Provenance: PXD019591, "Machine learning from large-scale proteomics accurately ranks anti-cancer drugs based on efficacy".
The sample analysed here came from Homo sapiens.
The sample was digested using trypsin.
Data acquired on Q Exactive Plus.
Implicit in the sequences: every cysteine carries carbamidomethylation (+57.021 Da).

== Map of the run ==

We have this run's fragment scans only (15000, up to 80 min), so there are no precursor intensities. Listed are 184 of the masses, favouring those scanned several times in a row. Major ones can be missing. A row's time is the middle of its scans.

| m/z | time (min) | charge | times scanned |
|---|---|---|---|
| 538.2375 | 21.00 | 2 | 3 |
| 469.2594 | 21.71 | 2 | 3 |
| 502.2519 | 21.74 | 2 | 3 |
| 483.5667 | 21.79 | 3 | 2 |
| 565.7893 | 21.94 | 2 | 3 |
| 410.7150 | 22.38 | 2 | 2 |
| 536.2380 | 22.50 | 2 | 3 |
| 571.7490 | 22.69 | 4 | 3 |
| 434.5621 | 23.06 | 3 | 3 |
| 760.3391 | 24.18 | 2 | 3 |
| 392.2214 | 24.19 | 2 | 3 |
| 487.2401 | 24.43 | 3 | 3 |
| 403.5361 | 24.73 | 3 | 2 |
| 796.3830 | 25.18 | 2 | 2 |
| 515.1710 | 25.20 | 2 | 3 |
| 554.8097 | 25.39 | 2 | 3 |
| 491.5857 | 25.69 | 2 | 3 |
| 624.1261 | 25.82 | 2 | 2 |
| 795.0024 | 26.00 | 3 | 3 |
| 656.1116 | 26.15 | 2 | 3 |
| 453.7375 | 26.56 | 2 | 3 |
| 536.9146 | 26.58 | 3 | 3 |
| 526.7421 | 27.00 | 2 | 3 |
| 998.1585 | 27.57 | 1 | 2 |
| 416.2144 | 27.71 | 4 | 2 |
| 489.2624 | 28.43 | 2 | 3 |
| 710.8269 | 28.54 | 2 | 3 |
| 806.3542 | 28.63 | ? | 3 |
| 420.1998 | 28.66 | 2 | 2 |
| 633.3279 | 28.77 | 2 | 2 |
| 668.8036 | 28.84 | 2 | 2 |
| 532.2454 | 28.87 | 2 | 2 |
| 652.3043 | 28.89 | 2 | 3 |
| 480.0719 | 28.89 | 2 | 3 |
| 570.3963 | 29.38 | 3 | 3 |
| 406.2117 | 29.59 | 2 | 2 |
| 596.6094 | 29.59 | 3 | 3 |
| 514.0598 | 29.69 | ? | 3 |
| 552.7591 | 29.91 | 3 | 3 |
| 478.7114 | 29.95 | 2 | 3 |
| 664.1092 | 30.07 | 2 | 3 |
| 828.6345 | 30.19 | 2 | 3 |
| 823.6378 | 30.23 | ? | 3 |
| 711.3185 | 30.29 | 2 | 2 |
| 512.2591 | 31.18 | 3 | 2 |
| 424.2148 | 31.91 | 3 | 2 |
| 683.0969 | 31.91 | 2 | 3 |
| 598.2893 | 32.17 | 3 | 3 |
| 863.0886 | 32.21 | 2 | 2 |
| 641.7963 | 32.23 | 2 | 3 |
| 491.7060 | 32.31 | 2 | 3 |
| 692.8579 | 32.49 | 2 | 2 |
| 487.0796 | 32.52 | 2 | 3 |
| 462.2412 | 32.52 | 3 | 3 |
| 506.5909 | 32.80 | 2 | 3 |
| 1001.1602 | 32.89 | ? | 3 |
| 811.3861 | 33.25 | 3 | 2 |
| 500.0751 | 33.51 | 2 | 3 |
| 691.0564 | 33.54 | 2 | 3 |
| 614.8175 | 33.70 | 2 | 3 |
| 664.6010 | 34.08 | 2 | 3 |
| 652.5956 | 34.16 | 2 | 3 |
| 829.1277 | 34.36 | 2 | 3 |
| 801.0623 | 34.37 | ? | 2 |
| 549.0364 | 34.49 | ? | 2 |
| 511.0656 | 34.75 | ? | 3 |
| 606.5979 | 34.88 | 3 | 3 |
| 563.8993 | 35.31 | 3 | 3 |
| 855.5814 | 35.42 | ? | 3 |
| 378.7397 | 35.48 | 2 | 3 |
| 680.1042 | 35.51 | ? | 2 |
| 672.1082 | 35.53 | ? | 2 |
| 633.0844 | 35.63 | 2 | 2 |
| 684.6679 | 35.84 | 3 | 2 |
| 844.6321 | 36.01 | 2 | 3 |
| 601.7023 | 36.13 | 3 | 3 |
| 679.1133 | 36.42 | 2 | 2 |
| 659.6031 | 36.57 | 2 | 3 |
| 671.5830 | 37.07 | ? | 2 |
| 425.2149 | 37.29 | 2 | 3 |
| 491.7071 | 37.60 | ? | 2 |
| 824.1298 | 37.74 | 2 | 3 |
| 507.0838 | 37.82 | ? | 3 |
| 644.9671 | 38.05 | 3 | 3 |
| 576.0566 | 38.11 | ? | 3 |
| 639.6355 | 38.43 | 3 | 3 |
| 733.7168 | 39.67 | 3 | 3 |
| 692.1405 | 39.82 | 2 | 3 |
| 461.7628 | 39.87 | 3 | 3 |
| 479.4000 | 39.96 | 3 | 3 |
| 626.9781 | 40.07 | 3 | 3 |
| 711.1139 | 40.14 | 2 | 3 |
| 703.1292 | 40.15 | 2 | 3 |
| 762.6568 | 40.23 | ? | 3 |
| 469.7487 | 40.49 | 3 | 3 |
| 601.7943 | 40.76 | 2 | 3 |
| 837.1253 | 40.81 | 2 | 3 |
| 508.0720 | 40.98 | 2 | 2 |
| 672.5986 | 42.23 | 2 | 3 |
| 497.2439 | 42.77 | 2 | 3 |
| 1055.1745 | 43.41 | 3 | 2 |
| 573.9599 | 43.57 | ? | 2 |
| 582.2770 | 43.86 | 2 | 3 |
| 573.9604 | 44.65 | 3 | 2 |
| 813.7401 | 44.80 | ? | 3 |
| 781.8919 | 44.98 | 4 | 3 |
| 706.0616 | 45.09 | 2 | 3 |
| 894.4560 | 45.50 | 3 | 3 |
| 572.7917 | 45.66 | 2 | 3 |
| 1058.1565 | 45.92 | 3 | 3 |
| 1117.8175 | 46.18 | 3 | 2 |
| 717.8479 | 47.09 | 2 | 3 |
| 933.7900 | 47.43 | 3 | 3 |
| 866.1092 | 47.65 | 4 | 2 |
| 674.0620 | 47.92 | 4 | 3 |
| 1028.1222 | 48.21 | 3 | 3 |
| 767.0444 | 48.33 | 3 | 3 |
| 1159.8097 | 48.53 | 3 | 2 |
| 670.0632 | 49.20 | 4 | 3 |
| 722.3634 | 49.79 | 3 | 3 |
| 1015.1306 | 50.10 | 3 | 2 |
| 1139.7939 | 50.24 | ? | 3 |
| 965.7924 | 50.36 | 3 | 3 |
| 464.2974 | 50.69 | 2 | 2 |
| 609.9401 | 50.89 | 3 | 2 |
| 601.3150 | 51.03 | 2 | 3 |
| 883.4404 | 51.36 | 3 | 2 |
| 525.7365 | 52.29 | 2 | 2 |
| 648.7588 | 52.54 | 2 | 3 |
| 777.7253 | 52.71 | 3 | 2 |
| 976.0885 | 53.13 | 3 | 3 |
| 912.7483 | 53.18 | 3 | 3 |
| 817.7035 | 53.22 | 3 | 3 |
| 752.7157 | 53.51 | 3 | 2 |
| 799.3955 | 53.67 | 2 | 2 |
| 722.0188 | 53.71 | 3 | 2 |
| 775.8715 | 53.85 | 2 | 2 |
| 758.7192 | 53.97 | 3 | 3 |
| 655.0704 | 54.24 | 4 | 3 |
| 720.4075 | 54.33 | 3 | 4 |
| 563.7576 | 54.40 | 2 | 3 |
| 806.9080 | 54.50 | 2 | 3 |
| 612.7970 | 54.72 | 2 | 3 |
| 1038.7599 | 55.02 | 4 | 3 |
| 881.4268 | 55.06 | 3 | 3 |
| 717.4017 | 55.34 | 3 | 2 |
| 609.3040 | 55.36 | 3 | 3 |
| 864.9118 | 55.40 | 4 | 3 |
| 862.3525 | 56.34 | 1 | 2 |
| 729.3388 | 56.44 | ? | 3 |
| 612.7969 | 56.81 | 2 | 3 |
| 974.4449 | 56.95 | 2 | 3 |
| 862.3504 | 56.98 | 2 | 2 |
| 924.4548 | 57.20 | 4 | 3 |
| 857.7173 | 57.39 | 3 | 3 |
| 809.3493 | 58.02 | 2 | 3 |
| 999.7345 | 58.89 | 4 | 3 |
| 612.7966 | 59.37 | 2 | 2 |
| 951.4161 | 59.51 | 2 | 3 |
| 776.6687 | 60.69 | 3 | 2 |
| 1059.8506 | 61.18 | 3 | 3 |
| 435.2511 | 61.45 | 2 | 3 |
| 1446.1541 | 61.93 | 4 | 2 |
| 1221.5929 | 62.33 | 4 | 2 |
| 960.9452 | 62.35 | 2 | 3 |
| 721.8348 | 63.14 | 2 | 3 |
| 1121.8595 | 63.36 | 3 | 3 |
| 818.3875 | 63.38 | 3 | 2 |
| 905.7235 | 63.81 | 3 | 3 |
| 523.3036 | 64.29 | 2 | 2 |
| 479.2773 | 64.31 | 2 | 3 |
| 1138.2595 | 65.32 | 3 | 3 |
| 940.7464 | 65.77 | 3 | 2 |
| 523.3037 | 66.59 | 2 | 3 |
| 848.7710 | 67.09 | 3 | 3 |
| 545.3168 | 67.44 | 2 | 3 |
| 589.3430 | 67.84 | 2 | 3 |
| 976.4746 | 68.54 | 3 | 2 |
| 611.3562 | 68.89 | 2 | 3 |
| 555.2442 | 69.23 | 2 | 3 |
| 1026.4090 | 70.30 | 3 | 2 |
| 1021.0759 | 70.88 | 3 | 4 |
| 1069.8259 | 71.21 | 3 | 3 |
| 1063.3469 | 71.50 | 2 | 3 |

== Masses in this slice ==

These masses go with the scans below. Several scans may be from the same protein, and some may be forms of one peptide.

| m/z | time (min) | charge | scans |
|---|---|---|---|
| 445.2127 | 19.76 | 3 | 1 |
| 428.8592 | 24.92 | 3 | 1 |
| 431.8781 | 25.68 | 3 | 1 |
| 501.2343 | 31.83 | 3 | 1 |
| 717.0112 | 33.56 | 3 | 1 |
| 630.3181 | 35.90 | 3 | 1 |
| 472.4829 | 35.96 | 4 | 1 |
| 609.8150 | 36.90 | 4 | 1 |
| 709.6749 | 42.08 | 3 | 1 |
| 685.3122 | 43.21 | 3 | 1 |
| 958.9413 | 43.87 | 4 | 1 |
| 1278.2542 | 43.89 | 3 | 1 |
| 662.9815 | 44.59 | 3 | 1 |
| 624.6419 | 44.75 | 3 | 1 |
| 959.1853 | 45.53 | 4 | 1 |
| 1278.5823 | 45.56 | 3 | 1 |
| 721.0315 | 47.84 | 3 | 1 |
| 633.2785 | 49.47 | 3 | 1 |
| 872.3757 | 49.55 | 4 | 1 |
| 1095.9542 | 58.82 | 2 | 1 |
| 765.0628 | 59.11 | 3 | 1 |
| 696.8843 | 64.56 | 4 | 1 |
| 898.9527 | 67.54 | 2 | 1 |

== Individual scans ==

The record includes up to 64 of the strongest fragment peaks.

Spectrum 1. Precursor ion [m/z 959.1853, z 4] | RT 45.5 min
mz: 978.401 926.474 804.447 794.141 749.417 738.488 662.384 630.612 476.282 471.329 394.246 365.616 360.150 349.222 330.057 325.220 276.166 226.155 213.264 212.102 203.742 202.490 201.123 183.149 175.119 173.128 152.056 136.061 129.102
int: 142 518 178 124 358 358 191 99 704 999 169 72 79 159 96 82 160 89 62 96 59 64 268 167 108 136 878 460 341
Fragment annotation: 175.119 y1+; 276.166 y2+; 476.282 y4+; 662.384 y6+; 749.417 y7+; 201.123 b2+; 173.128 a2+; 212.102 internal GGP
Sequence: TVLCGTCGQPADKASASGSGAQVGGPISSGS(+79.97)SASSVTVTR at M+1
Confidence in the match: unlikely, 10%
Runners-up: TVLCGTCGQPADKASASGSGAQVGGPISSGSS(+79.97)ASSVTVTR at M+1 (unlikely, 10%); TVLCGTCGQPADKASASGSGAQVGGPIS(+79.97)SGSSASSVTVTR at M+1 (unlikely, 10%); TVLCGTCGQPADKASASGSGAQVGGPISS(+79.97)GSSASSVTVTR at M+1 (unlikely, 5%); anything else (likely, 65%)
Source protein: Prelamin-A/C (LMNA, P02545), if the peptide is right

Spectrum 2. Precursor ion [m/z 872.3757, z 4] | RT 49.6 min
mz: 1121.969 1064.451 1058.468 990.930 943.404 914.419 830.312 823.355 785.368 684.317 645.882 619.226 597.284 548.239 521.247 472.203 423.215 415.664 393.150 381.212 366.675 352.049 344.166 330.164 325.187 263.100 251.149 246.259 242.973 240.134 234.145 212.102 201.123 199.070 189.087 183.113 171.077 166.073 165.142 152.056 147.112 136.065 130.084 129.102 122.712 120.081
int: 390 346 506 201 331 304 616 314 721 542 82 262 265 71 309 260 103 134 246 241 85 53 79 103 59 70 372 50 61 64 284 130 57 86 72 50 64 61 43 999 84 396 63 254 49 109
Fragment annotation: 147.112 y1+; 234.145 y2+; 381.212 y3+; 597.284 y5+; 684.317 y6+; 785.368 y7+; 914.419 y8+; 1058.468 y10+; 990.930 y18++; 1064.451 y19++; 1121.969 y20++; 251.149 b2+; 619.226 b5+; 830.312 b7+; 415.664 b7++; 943.404 b8+; 472.203 b8++; 129.102 y1-H2O+; 130.084 y1-NH3+; 521.247 b5-H3PO4+; 366.675 b7-H3PO4++; 423.215 b8-H3PO4++; 171.077 internal ST-H2O; 183.113 internal LS-H2O; 189.087 internal ST; 201.123 internal LS; 212.102 internal NP; 263.100 internal DF; 325.187 internal PNL; 330.164 internal TLD; 120.081 Imm-F
Sequence: LHS(+79.97)SNPNLSTLDFGEEKNYSDGSETSSEFSK
Confidence in the match: possible, 60%
Runners-up: LHSS(+79.97)NPNLSTLDFGEEKNYSDGSETSSEFSK (possible, 40%)
Source protein: Oxysterol-binding protein-related protein 3 (OSBPL3, Q9H4L5)

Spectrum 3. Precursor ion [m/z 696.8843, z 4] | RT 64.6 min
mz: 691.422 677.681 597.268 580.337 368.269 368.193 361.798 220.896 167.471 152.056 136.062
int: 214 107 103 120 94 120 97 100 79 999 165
Fragment annotation: 691.422 y6+; 580.337 y11++; 368.193 b4-H3PO4+
Sequence: NAIS(+79.97)LPVIGGPQALTLPTAQAPPKPPR
Confidence in the match: unlikely, 30%
Runners-up: NAISLPVIGGPQALT(+79.97)LPTAQAPPKPPR (unlikely, 25%); anything else (possible, 45%)
Source protein: Cdc42 effector protein 2 (CDC42EP2, O14613), if the peptide is right

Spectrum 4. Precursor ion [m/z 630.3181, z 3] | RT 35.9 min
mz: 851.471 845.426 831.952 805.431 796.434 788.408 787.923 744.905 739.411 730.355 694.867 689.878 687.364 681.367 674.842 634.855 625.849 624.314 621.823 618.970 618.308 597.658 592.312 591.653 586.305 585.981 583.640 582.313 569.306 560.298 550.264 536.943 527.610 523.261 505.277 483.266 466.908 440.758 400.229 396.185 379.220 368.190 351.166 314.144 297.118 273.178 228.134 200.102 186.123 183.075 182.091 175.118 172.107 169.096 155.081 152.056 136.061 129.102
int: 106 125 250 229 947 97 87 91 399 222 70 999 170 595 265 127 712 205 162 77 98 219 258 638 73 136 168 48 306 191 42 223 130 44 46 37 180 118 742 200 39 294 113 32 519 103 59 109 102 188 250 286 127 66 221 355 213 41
Fragment annotation: 175.118 y1+; 400.229 y3+; 618.308 y9++; 674.842 y10++; 788.408 y12++; 845.426 y13++; 200.102 b2+; 314.144 b3+; 483.266 y4-H3PO4+; 440.758 y7-H3PO4++; 505.277 y8-H3PO4++; 569.306 y9-H3PO4++; 625.849 y10-H3PO4++; 689.878 y11-H3PO4++; 730.355 y11-NH3++; 739.411 y12-H3PO4++; 796.434 y13-H3PO4++; 831.952 y14-H3PO4++; 182.091 b2-H2O+; 183.075 b2-NH3+; 297.118 b3-NH3+; 396.185 b4-NH3+; 523.261 b5-H2O+; 744.905 b13-H3PO4++; 172.107 a2+; 597.658 prec-H3PO4+++; 624.314 prec-H2O+++; 228.134 internal VQ
Sequence: QANVQIQEIQRT(+79.97)PQR
Confidence in the match: confident, 99%
Runners-up: none in contention
Source protein: LINE-1 retrotransposable element ORF1 protein (L1RE1, Q9UN81)

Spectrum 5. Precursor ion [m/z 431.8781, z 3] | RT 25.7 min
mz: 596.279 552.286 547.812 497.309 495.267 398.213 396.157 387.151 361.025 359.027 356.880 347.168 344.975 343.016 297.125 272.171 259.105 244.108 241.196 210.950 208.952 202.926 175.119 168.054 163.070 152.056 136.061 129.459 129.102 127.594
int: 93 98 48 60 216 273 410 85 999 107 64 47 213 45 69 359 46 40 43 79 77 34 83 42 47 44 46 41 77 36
Fragment annotation: 175.119 y1+; 272.171 y2+; 297.125 y5++; 398.213 y4-H3PO4+; 495.267 y5-H3PO4+; 552.286 y6-H3PO4+; 497.309 b5-H2O+
Sequence: KLTATEGPGS(+79.97)PR
Confidence in the match: probable, 90%
Runners-up: none in contention
Source protein: RBBP8 N-terminal-like protein (RBBP8NL, Q8NC74)

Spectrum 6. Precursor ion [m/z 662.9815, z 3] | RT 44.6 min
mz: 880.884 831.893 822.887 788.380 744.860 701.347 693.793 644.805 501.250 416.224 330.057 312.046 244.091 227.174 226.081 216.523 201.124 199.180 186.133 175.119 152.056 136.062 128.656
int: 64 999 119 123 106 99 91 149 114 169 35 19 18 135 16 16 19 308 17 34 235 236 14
Fragment annotation: 175.119 y1+; 416.224 y4+; 693.793 y12++; 880.884 y16++; 227.174 b2+; 501.250 y9-H3PO4++; 644.805 y12-H3PO4++; 701.347 y13-H3PO4++; 744.860 y14-H3PO4++; 788.380 y15-H3PO4++; 831.893 y16-H3PO4++; 199.180 a2+; 201.124 internal LS
Sequence: LLSSSLTADCSLRS(+79.97)PSGR
Confidence in the match: likely, 70%
Runners-up: LLSSSLTADCS(+79.97)LRSPSGR (unlikely, 15%); anything else (unlikely, 15%)
Source protein: N-alpha-acetyltransferase 30 (NAA30, Q147X3)

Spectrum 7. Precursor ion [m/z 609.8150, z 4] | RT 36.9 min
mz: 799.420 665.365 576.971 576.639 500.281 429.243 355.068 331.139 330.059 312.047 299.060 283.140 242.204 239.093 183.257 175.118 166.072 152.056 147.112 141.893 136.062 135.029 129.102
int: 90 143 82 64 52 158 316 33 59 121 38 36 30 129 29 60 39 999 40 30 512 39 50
Fragment annotation: 147.112 y1+; 429.243 y4+; 500.281 y5+; 129.102 y1-H2O+; 665.365 b13-H3PO4++; 799.420 b17-H3PO4++
Sequence: KSLPAPVAQRPDS(+79.97)PGGGLQAPGQK
Confidence in the match: possible, 45%
Runners-up: KS(+79.97)LPAPVAQRPDSPGGGLQAPGQK (unlikely, 15%); anything else (possible, 40%)
Source protein: Intracellular hyaluronan-binding protein 4 (HABP4, Q5JVS0), if the peptide is right

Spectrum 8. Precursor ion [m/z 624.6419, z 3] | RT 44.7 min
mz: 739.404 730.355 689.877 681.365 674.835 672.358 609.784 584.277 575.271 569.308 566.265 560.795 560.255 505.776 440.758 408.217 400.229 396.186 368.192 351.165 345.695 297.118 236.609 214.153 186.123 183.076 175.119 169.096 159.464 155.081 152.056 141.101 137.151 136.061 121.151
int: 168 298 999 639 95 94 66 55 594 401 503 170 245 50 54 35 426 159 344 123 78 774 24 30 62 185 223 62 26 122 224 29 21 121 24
Compared with scan 4, the neutral mass is about 17.03 Da lighter. The peaks in common include scan 4's y1+, y3+ and y10++. Shifted by that mass: scan 4's b2+ to 183.076, b3+ to 297.118.
Fragment annotation: 175.119 y1+; 400.229 y3+; 674.835 y10++; 183.076 b2+; 297.118 b3+; 396.186 b4+; 440.758 y7-H3PO4++; 569.308 y9-H3PO4++; 609.784 y9-NH3++; 689.877 y11-H3PO4++; 730.355 y11-NH3++; 155.081 a2+; 368.192 a4+
Sequence: (-17.03)-QANVQIQEIQRT(+79.97)PQR
Confidence in the match: confident, 99%
Runners-up: none in contention
Source protein: LINE-1 retrotransposable element ORF1 protein (L1RE1, Q9UN81)

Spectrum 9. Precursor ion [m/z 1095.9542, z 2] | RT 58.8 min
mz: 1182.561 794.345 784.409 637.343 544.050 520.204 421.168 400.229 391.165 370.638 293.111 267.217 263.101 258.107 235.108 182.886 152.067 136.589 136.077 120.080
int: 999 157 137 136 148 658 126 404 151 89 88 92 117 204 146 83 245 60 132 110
Fragment annotation: 400.229 y3+; 263.101 b2+; 391.165 b3+; 520.204 b4+; 637.343 y6-H3PO4+; 784.409 y7-H3PO4+; 1182.561 y11-H3PO4+; 235.108 a2+; 258.107 internal QE; 293.111 internal EY; 120.080 Imm-F; 136.077 Imm-Y
Sequence: DFQEYVEPGEDFPAS(+79.97)PQR
Confidence in the match: probable, 90%
Runners-up: none in contention
Source protein: Cytoplasmic dynein 1 light intermediate chain 1 (DYNC1LI1, Q9Y6G9)

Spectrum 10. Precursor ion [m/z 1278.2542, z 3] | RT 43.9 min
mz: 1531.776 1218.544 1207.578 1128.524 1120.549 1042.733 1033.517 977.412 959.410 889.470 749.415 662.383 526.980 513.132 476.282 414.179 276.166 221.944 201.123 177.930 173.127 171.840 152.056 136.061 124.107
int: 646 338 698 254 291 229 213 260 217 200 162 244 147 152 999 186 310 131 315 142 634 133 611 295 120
Fragment annotation: 276.166 y2+; 476.282 y4+; 662.383 y6+; 749.415 y7+; 1218.544 y12+; 201.123 b2+; 977.412 b9+; 889.470 y9-H3PO4+; 1033.517 y11-H3PO4+; 1120.549 y12-H3PO4+; 1207.578 y13-H3PO4+; 1531.776 y17-H3PO4+; 959.410 b9-H2O+; 173.127 a2+
Sequence: TVLCGTCGQPADKASASGSGAQVGGPISSGSS(+79.97)ASSVTVTR
Confidence in the match: likely, 65%
Runners-up: TVLCGTCGQPADKASASGSGAQVGGPISSGS(+79.97)SASSVTVTR (unlikely, 20%); anything else (unlikely, 15%)
Source protein: Prelamin-A/C (LMNA, P02545)

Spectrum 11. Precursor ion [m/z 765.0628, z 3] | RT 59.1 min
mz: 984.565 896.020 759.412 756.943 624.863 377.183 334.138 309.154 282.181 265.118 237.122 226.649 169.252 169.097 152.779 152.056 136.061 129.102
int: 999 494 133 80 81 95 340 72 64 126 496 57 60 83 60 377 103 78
Fragment annotation: 759.412 y7+; 984.565 y9+; 896.020 y17++; 265.118 b2+; 334.138 b3-H3PO4+; 237.122 a2+; 169.097 internal AP; 282.181 internal PAI
Sequence: TYS(+79.97)APAINAIQVPKPFSGPVR
Confidence in the match: probable, 85%
Runners-up: anything else (unlikely, 15%)
Source protein: a variant or close relative of Oxysterol-binding protein-related protein 3 (OSBPL3, Q9H4L5)

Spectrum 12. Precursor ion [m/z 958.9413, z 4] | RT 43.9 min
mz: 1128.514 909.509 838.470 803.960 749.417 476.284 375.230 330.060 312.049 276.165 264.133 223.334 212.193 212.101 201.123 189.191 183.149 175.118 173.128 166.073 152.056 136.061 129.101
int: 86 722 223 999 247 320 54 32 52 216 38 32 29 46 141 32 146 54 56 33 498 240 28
Fragment annotation: 175.118 y1+; 276.165 y2+; 375.230 y3+; 476.284 y4+; 749.417 y7+; 201.123 b2+; 173.128 a2+; 212.101 internal GGP
Sequence: TVLCGTCGQPADKASASGSGAQVGGPISSGS(+79.97)SASSVTVTR
Confidence in the match: unlikely, 10%
Runners-up: TVLCGTCGQPADKASASGSGAQVGGPISSGSS(+79.97)ASSVTVTR (unlikely, 10%); TVLCGTCGQPADKASASGSGAQVGGPIS(+79.97)SGSSASSVTVTR (unlikely, 5%); TVLCGTCGQPADKASASGSGAQVGGPISS(+79.97)GSSASSVTVTR (unlikely, 5%); anything else (likely, 70%)
Source protein: Prelamin-A/C (LMNA, P02545), if the peptide is right

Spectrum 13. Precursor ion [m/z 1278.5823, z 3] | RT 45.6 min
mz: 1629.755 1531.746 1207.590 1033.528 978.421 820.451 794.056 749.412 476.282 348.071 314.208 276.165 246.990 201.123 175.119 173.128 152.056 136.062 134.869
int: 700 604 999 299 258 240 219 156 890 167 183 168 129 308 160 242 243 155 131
Fragment annotation: 175.119 y1+; 276.165 y2+; 476.282 y4+; 749.412 y7+; 820.451 y8+; 1629.755 y17+; 201.123 b2+; 314.208 b3+; 1033.528 y11-H3PO4+; 1207.590 y13-H3PO4+; 173.128 a2+
Sequence: TVLCGTCGQPADKASASGSGAQVGGPISSGS(+79.97)SASSVTVTR at M+1
Confidence in the match: possible, 40%
Runners-up: TVLCGTCGQPADKASASGSGAQVGGPISSGSS(+79.97)ASSVTVTR at M+1 (unlikely, 30%); TVLCGTCGQPADKASASGSGAQVGGPISS(+79.97)GSSASSVTVTR at M+1 (unlikely, 10%); anything else (unlikely, 20%)
Source protein: Prelamin-A/C (LMNA, P02545)

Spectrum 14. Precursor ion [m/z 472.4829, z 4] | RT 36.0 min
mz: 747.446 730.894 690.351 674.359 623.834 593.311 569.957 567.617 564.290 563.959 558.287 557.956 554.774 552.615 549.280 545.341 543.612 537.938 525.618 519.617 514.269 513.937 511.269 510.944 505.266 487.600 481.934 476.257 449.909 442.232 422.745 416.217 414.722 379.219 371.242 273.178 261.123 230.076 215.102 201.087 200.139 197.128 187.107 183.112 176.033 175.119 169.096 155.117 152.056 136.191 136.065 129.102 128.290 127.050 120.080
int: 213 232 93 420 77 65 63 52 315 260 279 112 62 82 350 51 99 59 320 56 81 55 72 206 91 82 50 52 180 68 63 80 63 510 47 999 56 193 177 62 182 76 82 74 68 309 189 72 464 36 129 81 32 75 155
Fragment annotation: 175.119 y1+; 273.178 y4++; 379.219 y6++; 215.102 b2+; 442.232 b4+; 623.834 y10-H3PO4++; 674.359 y11-H3PO4++; 730.894 y12-H3PO4++; 187.107 a2+; 371.242 internal TLR
Sequence: VDNLTYRTS(+79.97)PDTLRR
Confidence in the match: probable, 85%
Runners-up: VDNLTYRT(+79.97)SPDTLRR (unlikely, 10%)
Source protein: Serine/arginine-rich splicing factor 2 (SRSF2, Q01130)

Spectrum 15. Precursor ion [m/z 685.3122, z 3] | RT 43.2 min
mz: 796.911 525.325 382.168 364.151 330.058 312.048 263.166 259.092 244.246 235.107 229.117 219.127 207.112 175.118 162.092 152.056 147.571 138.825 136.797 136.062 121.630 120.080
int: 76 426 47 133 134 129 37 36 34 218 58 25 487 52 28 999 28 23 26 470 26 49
Fragment annotation: 175.118 y1+; 525.325 y4+; 263.166 y4++; 235.107 b2+; 364.151 b3+; 207.112 a2+; 229.117 internal EV; 259.092 internal EE; 120.080 Imm-F
Sequence: SFEVEEVETPNST(+79.97)PPRR
Confidence in the match: possible, 55%
Runners-up: SFEVEEVET(+79.97)PNSTPPRR (unlikely, 20%); SFEVEEVETPNS(+79.97)TPPRR (unlikely, 15%)
Source protein: Septin-9 (SEPTIN9, Q9UHD8)

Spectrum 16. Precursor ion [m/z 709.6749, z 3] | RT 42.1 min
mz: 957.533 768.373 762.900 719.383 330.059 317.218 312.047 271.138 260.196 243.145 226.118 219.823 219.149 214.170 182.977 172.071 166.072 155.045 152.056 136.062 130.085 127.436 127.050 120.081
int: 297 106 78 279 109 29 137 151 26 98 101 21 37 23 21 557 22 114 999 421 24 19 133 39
Fragment annotation: 260.196 y2+; 317.218 y3+; 957.533 y9+; 768.373 y15++; 172.071 b2+; 271.138 b3+; 130.085 y1-NH3+; 719.383 y15-H3PO4++; 762.900 y16-H3PO4++; 155.045 b2-NH3+; 243.145 a3+; 120.081 Imm-F
Sequence: GNVFSSPTAAGT(+79.97)PNKETAGLK
Confidence in the match: likely, 65%
Runners-up: GNVFSSPT(+79.97)AAGTPNKETAGLK (unlikely, 20%)
Source protein: Caldesmon (CALD1, Q05682)

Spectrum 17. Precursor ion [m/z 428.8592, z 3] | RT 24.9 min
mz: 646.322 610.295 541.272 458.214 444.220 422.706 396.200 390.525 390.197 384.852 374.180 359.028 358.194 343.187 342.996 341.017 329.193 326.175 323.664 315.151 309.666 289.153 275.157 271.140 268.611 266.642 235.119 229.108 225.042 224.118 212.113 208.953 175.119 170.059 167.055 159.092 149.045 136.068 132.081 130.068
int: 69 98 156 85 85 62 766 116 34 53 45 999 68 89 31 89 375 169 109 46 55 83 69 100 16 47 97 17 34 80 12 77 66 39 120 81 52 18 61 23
Fragment annotation: 175.119 y1+; 329.193 y3+; 444.220 y4+; 541.272 y5+; 271.140 y5++; 343.187 b2+; 289.153 b4++; 610.295 y6-H3PO4+; 374.180 y7-H3PO4++; 422.706 y8-H3PO4++; 212.113 b3-NH3++; 646.322 b5-H3PO4+; 323.664 b5-H3PO4++; 458.214 b8-H3PO4++; 396.200 prec-H3PO4+++; 235.119 internal PH; 159.092 Imm-W
Sequence: WRPHS(+79.97)PDGPR
Confidence in the match: confident, 99%
Runners-up: none in contention
Source protein: GRB10-interacting GYF protein 2 (GIGYF2, Q6Y7W6)

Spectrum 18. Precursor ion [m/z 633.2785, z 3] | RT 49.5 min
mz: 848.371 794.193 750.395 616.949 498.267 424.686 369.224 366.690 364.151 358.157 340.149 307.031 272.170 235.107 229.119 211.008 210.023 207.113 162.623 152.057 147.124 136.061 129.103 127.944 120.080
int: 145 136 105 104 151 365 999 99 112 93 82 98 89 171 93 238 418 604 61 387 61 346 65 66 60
Fragment annotation: 272.170 y2+; 369.224 y3+; 848.371 y7+; 424.686 y7++; 235.107 b2+; 364.151 b3+; 750.395 y7-H3PO4+; 207.113 a2+; 229.119 internal EV; 120.080 Imm-F
Sequence: SFEVEEVETPNST(+79.97)PPR
Confidence in the match: likely, 65%
Runners-up: SFEVEEVETPNS(+79.97)TPPR (unlikely, 20%)
Source protein: Septin-9 (SEPTIN9, Q9UHD8)

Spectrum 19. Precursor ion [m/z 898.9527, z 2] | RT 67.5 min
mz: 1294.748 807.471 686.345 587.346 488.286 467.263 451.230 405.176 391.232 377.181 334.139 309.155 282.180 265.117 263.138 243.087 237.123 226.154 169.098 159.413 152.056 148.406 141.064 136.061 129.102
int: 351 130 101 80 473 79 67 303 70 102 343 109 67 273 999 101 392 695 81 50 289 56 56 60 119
Against scan 11, this peptide measures about 496.28 Da lighter. The peaks in common include scan 11's b2+. Moved by the same mass: that scan's y7+ to 263.138 (y2+ here), y9+ to 488.286 (y4+ here).
Fragment annotation: 263.138 y2+; 391.232 y3+; 488.286 y4+; 587.346 y5+; 1294.748 y12+; 265.117 b2+; 334.139 b3-H3PO4+; 405.176 b4-H3PO4+; 686.345 b7-H3PO4+; 237.123 a2+; 169.098 internal AP; 226.154 internal PK; 282.180 internal PAI
Sequence: TYS(+79.97)APAINAIQVPKPF
Confidence in the match: probable, 95%
Runners-up: none in contention
Source protein: a variant or close relative of Oxysterol-binding protein-related protein 3 (OSBPL3, Q9H4L5)

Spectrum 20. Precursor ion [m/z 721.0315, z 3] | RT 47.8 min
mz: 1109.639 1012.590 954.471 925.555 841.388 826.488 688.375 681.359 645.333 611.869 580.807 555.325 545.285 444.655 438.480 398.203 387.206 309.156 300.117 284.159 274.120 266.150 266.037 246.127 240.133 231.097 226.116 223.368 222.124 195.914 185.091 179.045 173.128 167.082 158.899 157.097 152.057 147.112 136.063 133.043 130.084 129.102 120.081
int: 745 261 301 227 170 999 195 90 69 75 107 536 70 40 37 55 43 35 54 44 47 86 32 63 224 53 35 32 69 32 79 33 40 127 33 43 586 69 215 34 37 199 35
Fragment annotation: 147.112 y1+; 826.488 y8+; 925.555 y9+; 1012.590 y10+; 1109.639 y11+; 555.325 y11++; 611.869 y12++; 240.133 b2+; 398.203 b4+; 129.102 y1-H2O+; 130.084 y1-NH3+; 222.124 b2-H2O+; 309.156 b3-H2O+; 681.359 b7-H3PO4+; 841.388 b8-H3PO4+; 954.471 b9-H3PO4+; 688.375 prec-H3PO4+++; 157.097 internal VG; 167.082 internal PS-H2O; 185.091 internal PS; 246.127 internal LC-CO; 266.150 internal PSV-H2O; 274.120 internal LC; 284.159 internal PSV; 387.206 internal LCL; 133.043 Imm-C(cam)
Sequence: (-17.03)-QKSAS(+79.97)TLCLPSVGAARPQVK
Confidence in the match: possible, 50%
Runners-up: (-17.03)-QKSAST(+79.97)LCLPSVGAARPQVK (unlikely, 30%); (-17.03)-QKS(+79.97)ASTLCLPSVGAARPQVK (unlikely, 10%)
Source protein: Rhophilin-2 (RHPN2, Q8IUC4) (or a close relative)

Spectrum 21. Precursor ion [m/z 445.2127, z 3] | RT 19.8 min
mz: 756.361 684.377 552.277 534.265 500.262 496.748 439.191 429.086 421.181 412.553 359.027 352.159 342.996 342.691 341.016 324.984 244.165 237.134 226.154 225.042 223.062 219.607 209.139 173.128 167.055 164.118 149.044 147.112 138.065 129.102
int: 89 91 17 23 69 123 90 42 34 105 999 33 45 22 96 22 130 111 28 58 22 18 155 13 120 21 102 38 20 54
Fragment annotation: 147.112 y1+; 244.165 y2+; 237.134 b2+; 352.159 b3+; 439.191 b4+; 552.277 b5+; 129.102 y1-H2O+; 226.154 y2-H2O+; 684.377 y6-H3PO4+; 342.691 y6-H3PO4++; 500.262 y9-H3PO4++; 421.181 b4-H2O+; 534.265 b5-H2O+; 496.748 b9-H3PO4++; 209.139 a2+; 412.553 prec-H3PO4+++
Sequence: HVDSLSQRS(+79.97)PK
Confidence in the match: probable, 90%
Runners-up: HVDSLS(+79.97)QRSPK (unlikely, 10%)
Source protein: Septin-9 (SEPTIN9, Q9UHD8)

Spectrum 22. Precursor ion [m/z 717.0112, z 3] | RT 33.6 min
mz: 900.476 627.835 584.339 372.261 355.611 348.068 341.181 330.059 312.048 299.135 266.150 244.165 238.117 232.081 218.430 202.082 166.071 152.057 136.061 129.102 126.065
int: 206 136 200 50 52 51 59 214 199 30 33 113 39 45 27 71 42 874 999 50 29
Fragment annotation: 244.165 y2+; 372.261 y3+; 584.339 y5+; 900.476 y8+; 627.835 y12++; 202.082 b2+; 129.102 y1-H2O+; 341.181 internal PDK
Sequence: NSSS(+79.97)PVAATPASVNTTPDKPK
Confidence in the match: possible, 45%
Runners-up: NSSSPVAAT(+79.97)PASVNTTPDKPK (unlikely, 30%); NSS(+79.97)SPVAATPASVNTTPDKPK (unlikely, 10%)
Source protein: Transcription factor HES-1 (HES1, Q14469)

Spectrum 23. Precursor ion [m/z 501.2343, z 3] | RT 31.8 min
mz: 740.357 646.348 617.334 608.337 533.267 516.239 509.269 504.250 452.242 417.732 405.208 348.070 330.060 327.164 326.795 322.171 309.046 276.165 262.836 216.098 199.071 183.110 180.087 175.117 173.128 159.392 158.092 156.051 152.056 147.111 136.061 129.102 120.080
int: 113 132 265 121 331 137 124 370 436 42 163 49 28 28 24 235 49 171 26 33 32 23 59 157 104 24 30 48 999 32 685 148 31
Fragment annotation: 175.117 y1+; 276.165 y2+; 405.208 y3+; 533.267 y4+; 646.348 y5+; 158.092 y1-NH3+; 516.239 y4-NH3+; 327.164 b3-H2O+
Sequence: TKDSGS(+79.97)ISLQETR
Confidence in the match: possible, 45%
Runners-up: TKDSGSIS(+79.97)LQETR (unlikely, 25%); TKDS(+79.97)GSISLQETR (unlikely, 10%); T(+79.97)KDSGSISLQETR (unlikely, 10%)
Source protein: STE20-like serine/threonine-protein kinase (SLK, Q9H2G2)

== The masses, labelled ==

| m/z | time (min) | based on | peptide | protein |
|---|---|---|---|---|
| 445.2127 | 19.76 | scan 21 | HVDSLSQRS(+79.97)PK (site uncertain) | SEPTIN9 |
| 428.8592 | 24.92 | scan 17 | WRPHS(+79.97)PDGPR | GIGYF2 |
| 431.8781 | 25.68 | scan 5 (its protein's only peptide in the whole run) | KLTATEGPGS(+79.97)PR | RBBP8NL (rests on one peptide) |
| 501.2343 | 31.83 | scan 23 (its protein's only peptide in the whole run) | TKDSGS(+79.97)ISLQETR (site uncertain) | SLK (rests on one peptide) |
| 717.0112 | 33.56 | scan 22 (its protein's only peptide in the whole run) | NSSS(+79.97)PVAATPASVNTTPDKPK (site uncertain) | HES1 (rests on one peptide) |
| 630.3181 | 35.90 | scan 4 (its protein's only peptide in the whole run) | QANVQIQEIQRT(+79.97)PQR | L1RE1 (rests on one peptide) |
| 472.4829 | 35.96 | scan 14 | VDNLTYRTS(+79.97)PDTLRR (site uncertain) | SRSF2 |
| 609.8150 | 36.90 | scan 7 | KSLPAPVAQRPDS(+79.97)PGGGLQAPGQK (only a guess) | HABP4, if the peptide is right |
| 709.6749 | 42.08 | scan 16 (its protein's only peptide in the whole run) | GNVFSSPTAAGT(+79.97)PNKETAGLK (site uncertain) | CALD1 (rests on one peptide) |
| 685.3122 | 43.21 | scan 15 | SFEVEEVETPNST(+79.97)PPRR (site uncertain) | SEPTIN9 |
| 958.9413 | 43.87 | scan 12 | TVLCGTCGQPADKASASGSGAQVGGPISSGS(+79.97)SASSVTVTR (only a guess) | LMNA, if the peptide is right |
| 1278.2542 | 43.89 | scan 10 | TVLCGTCGQPADKASASGSGAQVGGPISSGSS(+79.97)ASSVTVTR (site uncertain) | LMNA |
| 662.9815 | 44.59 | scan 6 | LLSSSLTADCSLRS(+79.97)PSGR (site uncertain) | NAA30 |
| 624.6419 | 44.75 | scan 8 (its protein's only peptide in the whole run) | (-17.03)-QANVQIQEIQRT(+79.97)PQR | L1RE1 (rests on one peptide) |
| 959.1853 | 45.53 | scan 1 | TVLCGTCGQPADKASASGSGAQVGGPISSGS(+79.97)SASSVTVTR at M+1 (only a guess) | LMNA, if the peptide is right |
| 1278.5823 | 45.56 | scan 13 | TVLCGTCGQPADKASASGSGAQVGGPISSGS(+79.97)SASSVTVTR at M+1 (site uncertain) | LMNA |
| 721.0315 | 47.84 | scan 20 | (-17.03)-QKSAS(+79.97)TLCLPSVGAARPQVK (site uncertain) | RHPN2 (or a close relative) |
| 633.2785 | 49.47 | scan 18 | SFEVEEVETPNST(+79.97)PPR (site uncertain) | SEPTIN9 |
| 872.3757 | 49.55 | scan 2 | LHS(+79.97)SNPNLSTLDFGEEKNYSDGSETSSEFSK (site uncertain) | OSBPL3 |
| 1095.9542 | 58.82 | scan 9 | DFQEYVEPGEDFPAS(+79.97)PQR | DYNC1LI1 |
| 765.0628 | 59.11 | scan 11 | TYS(+79.97)APAINAIQVPKPFSGPVR | a variant or close relative of OSBPL3 |
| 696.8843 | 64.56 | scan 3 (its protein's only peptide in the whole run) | NAIS(+79.97)LPVIGGPQALTLPTAQAPPKPPR (only a guess) | CDC42EP2, if the peptide is right (rests on one peptide) |
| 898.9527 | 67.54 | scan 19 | TYS(+79.97)APAINAIQVPKPF | a variant or close relative of OSBPL3 |

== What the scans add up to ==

- Scans 2, 11 and 19: 3 peptides of Oxysterol-binding protein-related protein 3 (OSBPL3, Q9H4L5) or of its close relatives.
- Scans 15, 18 and 21: 3 peptides of Septin-9 (SEPTIN9, Q9UHD8). These scans cover residues 30-46 and 77-87 of its 586 residues.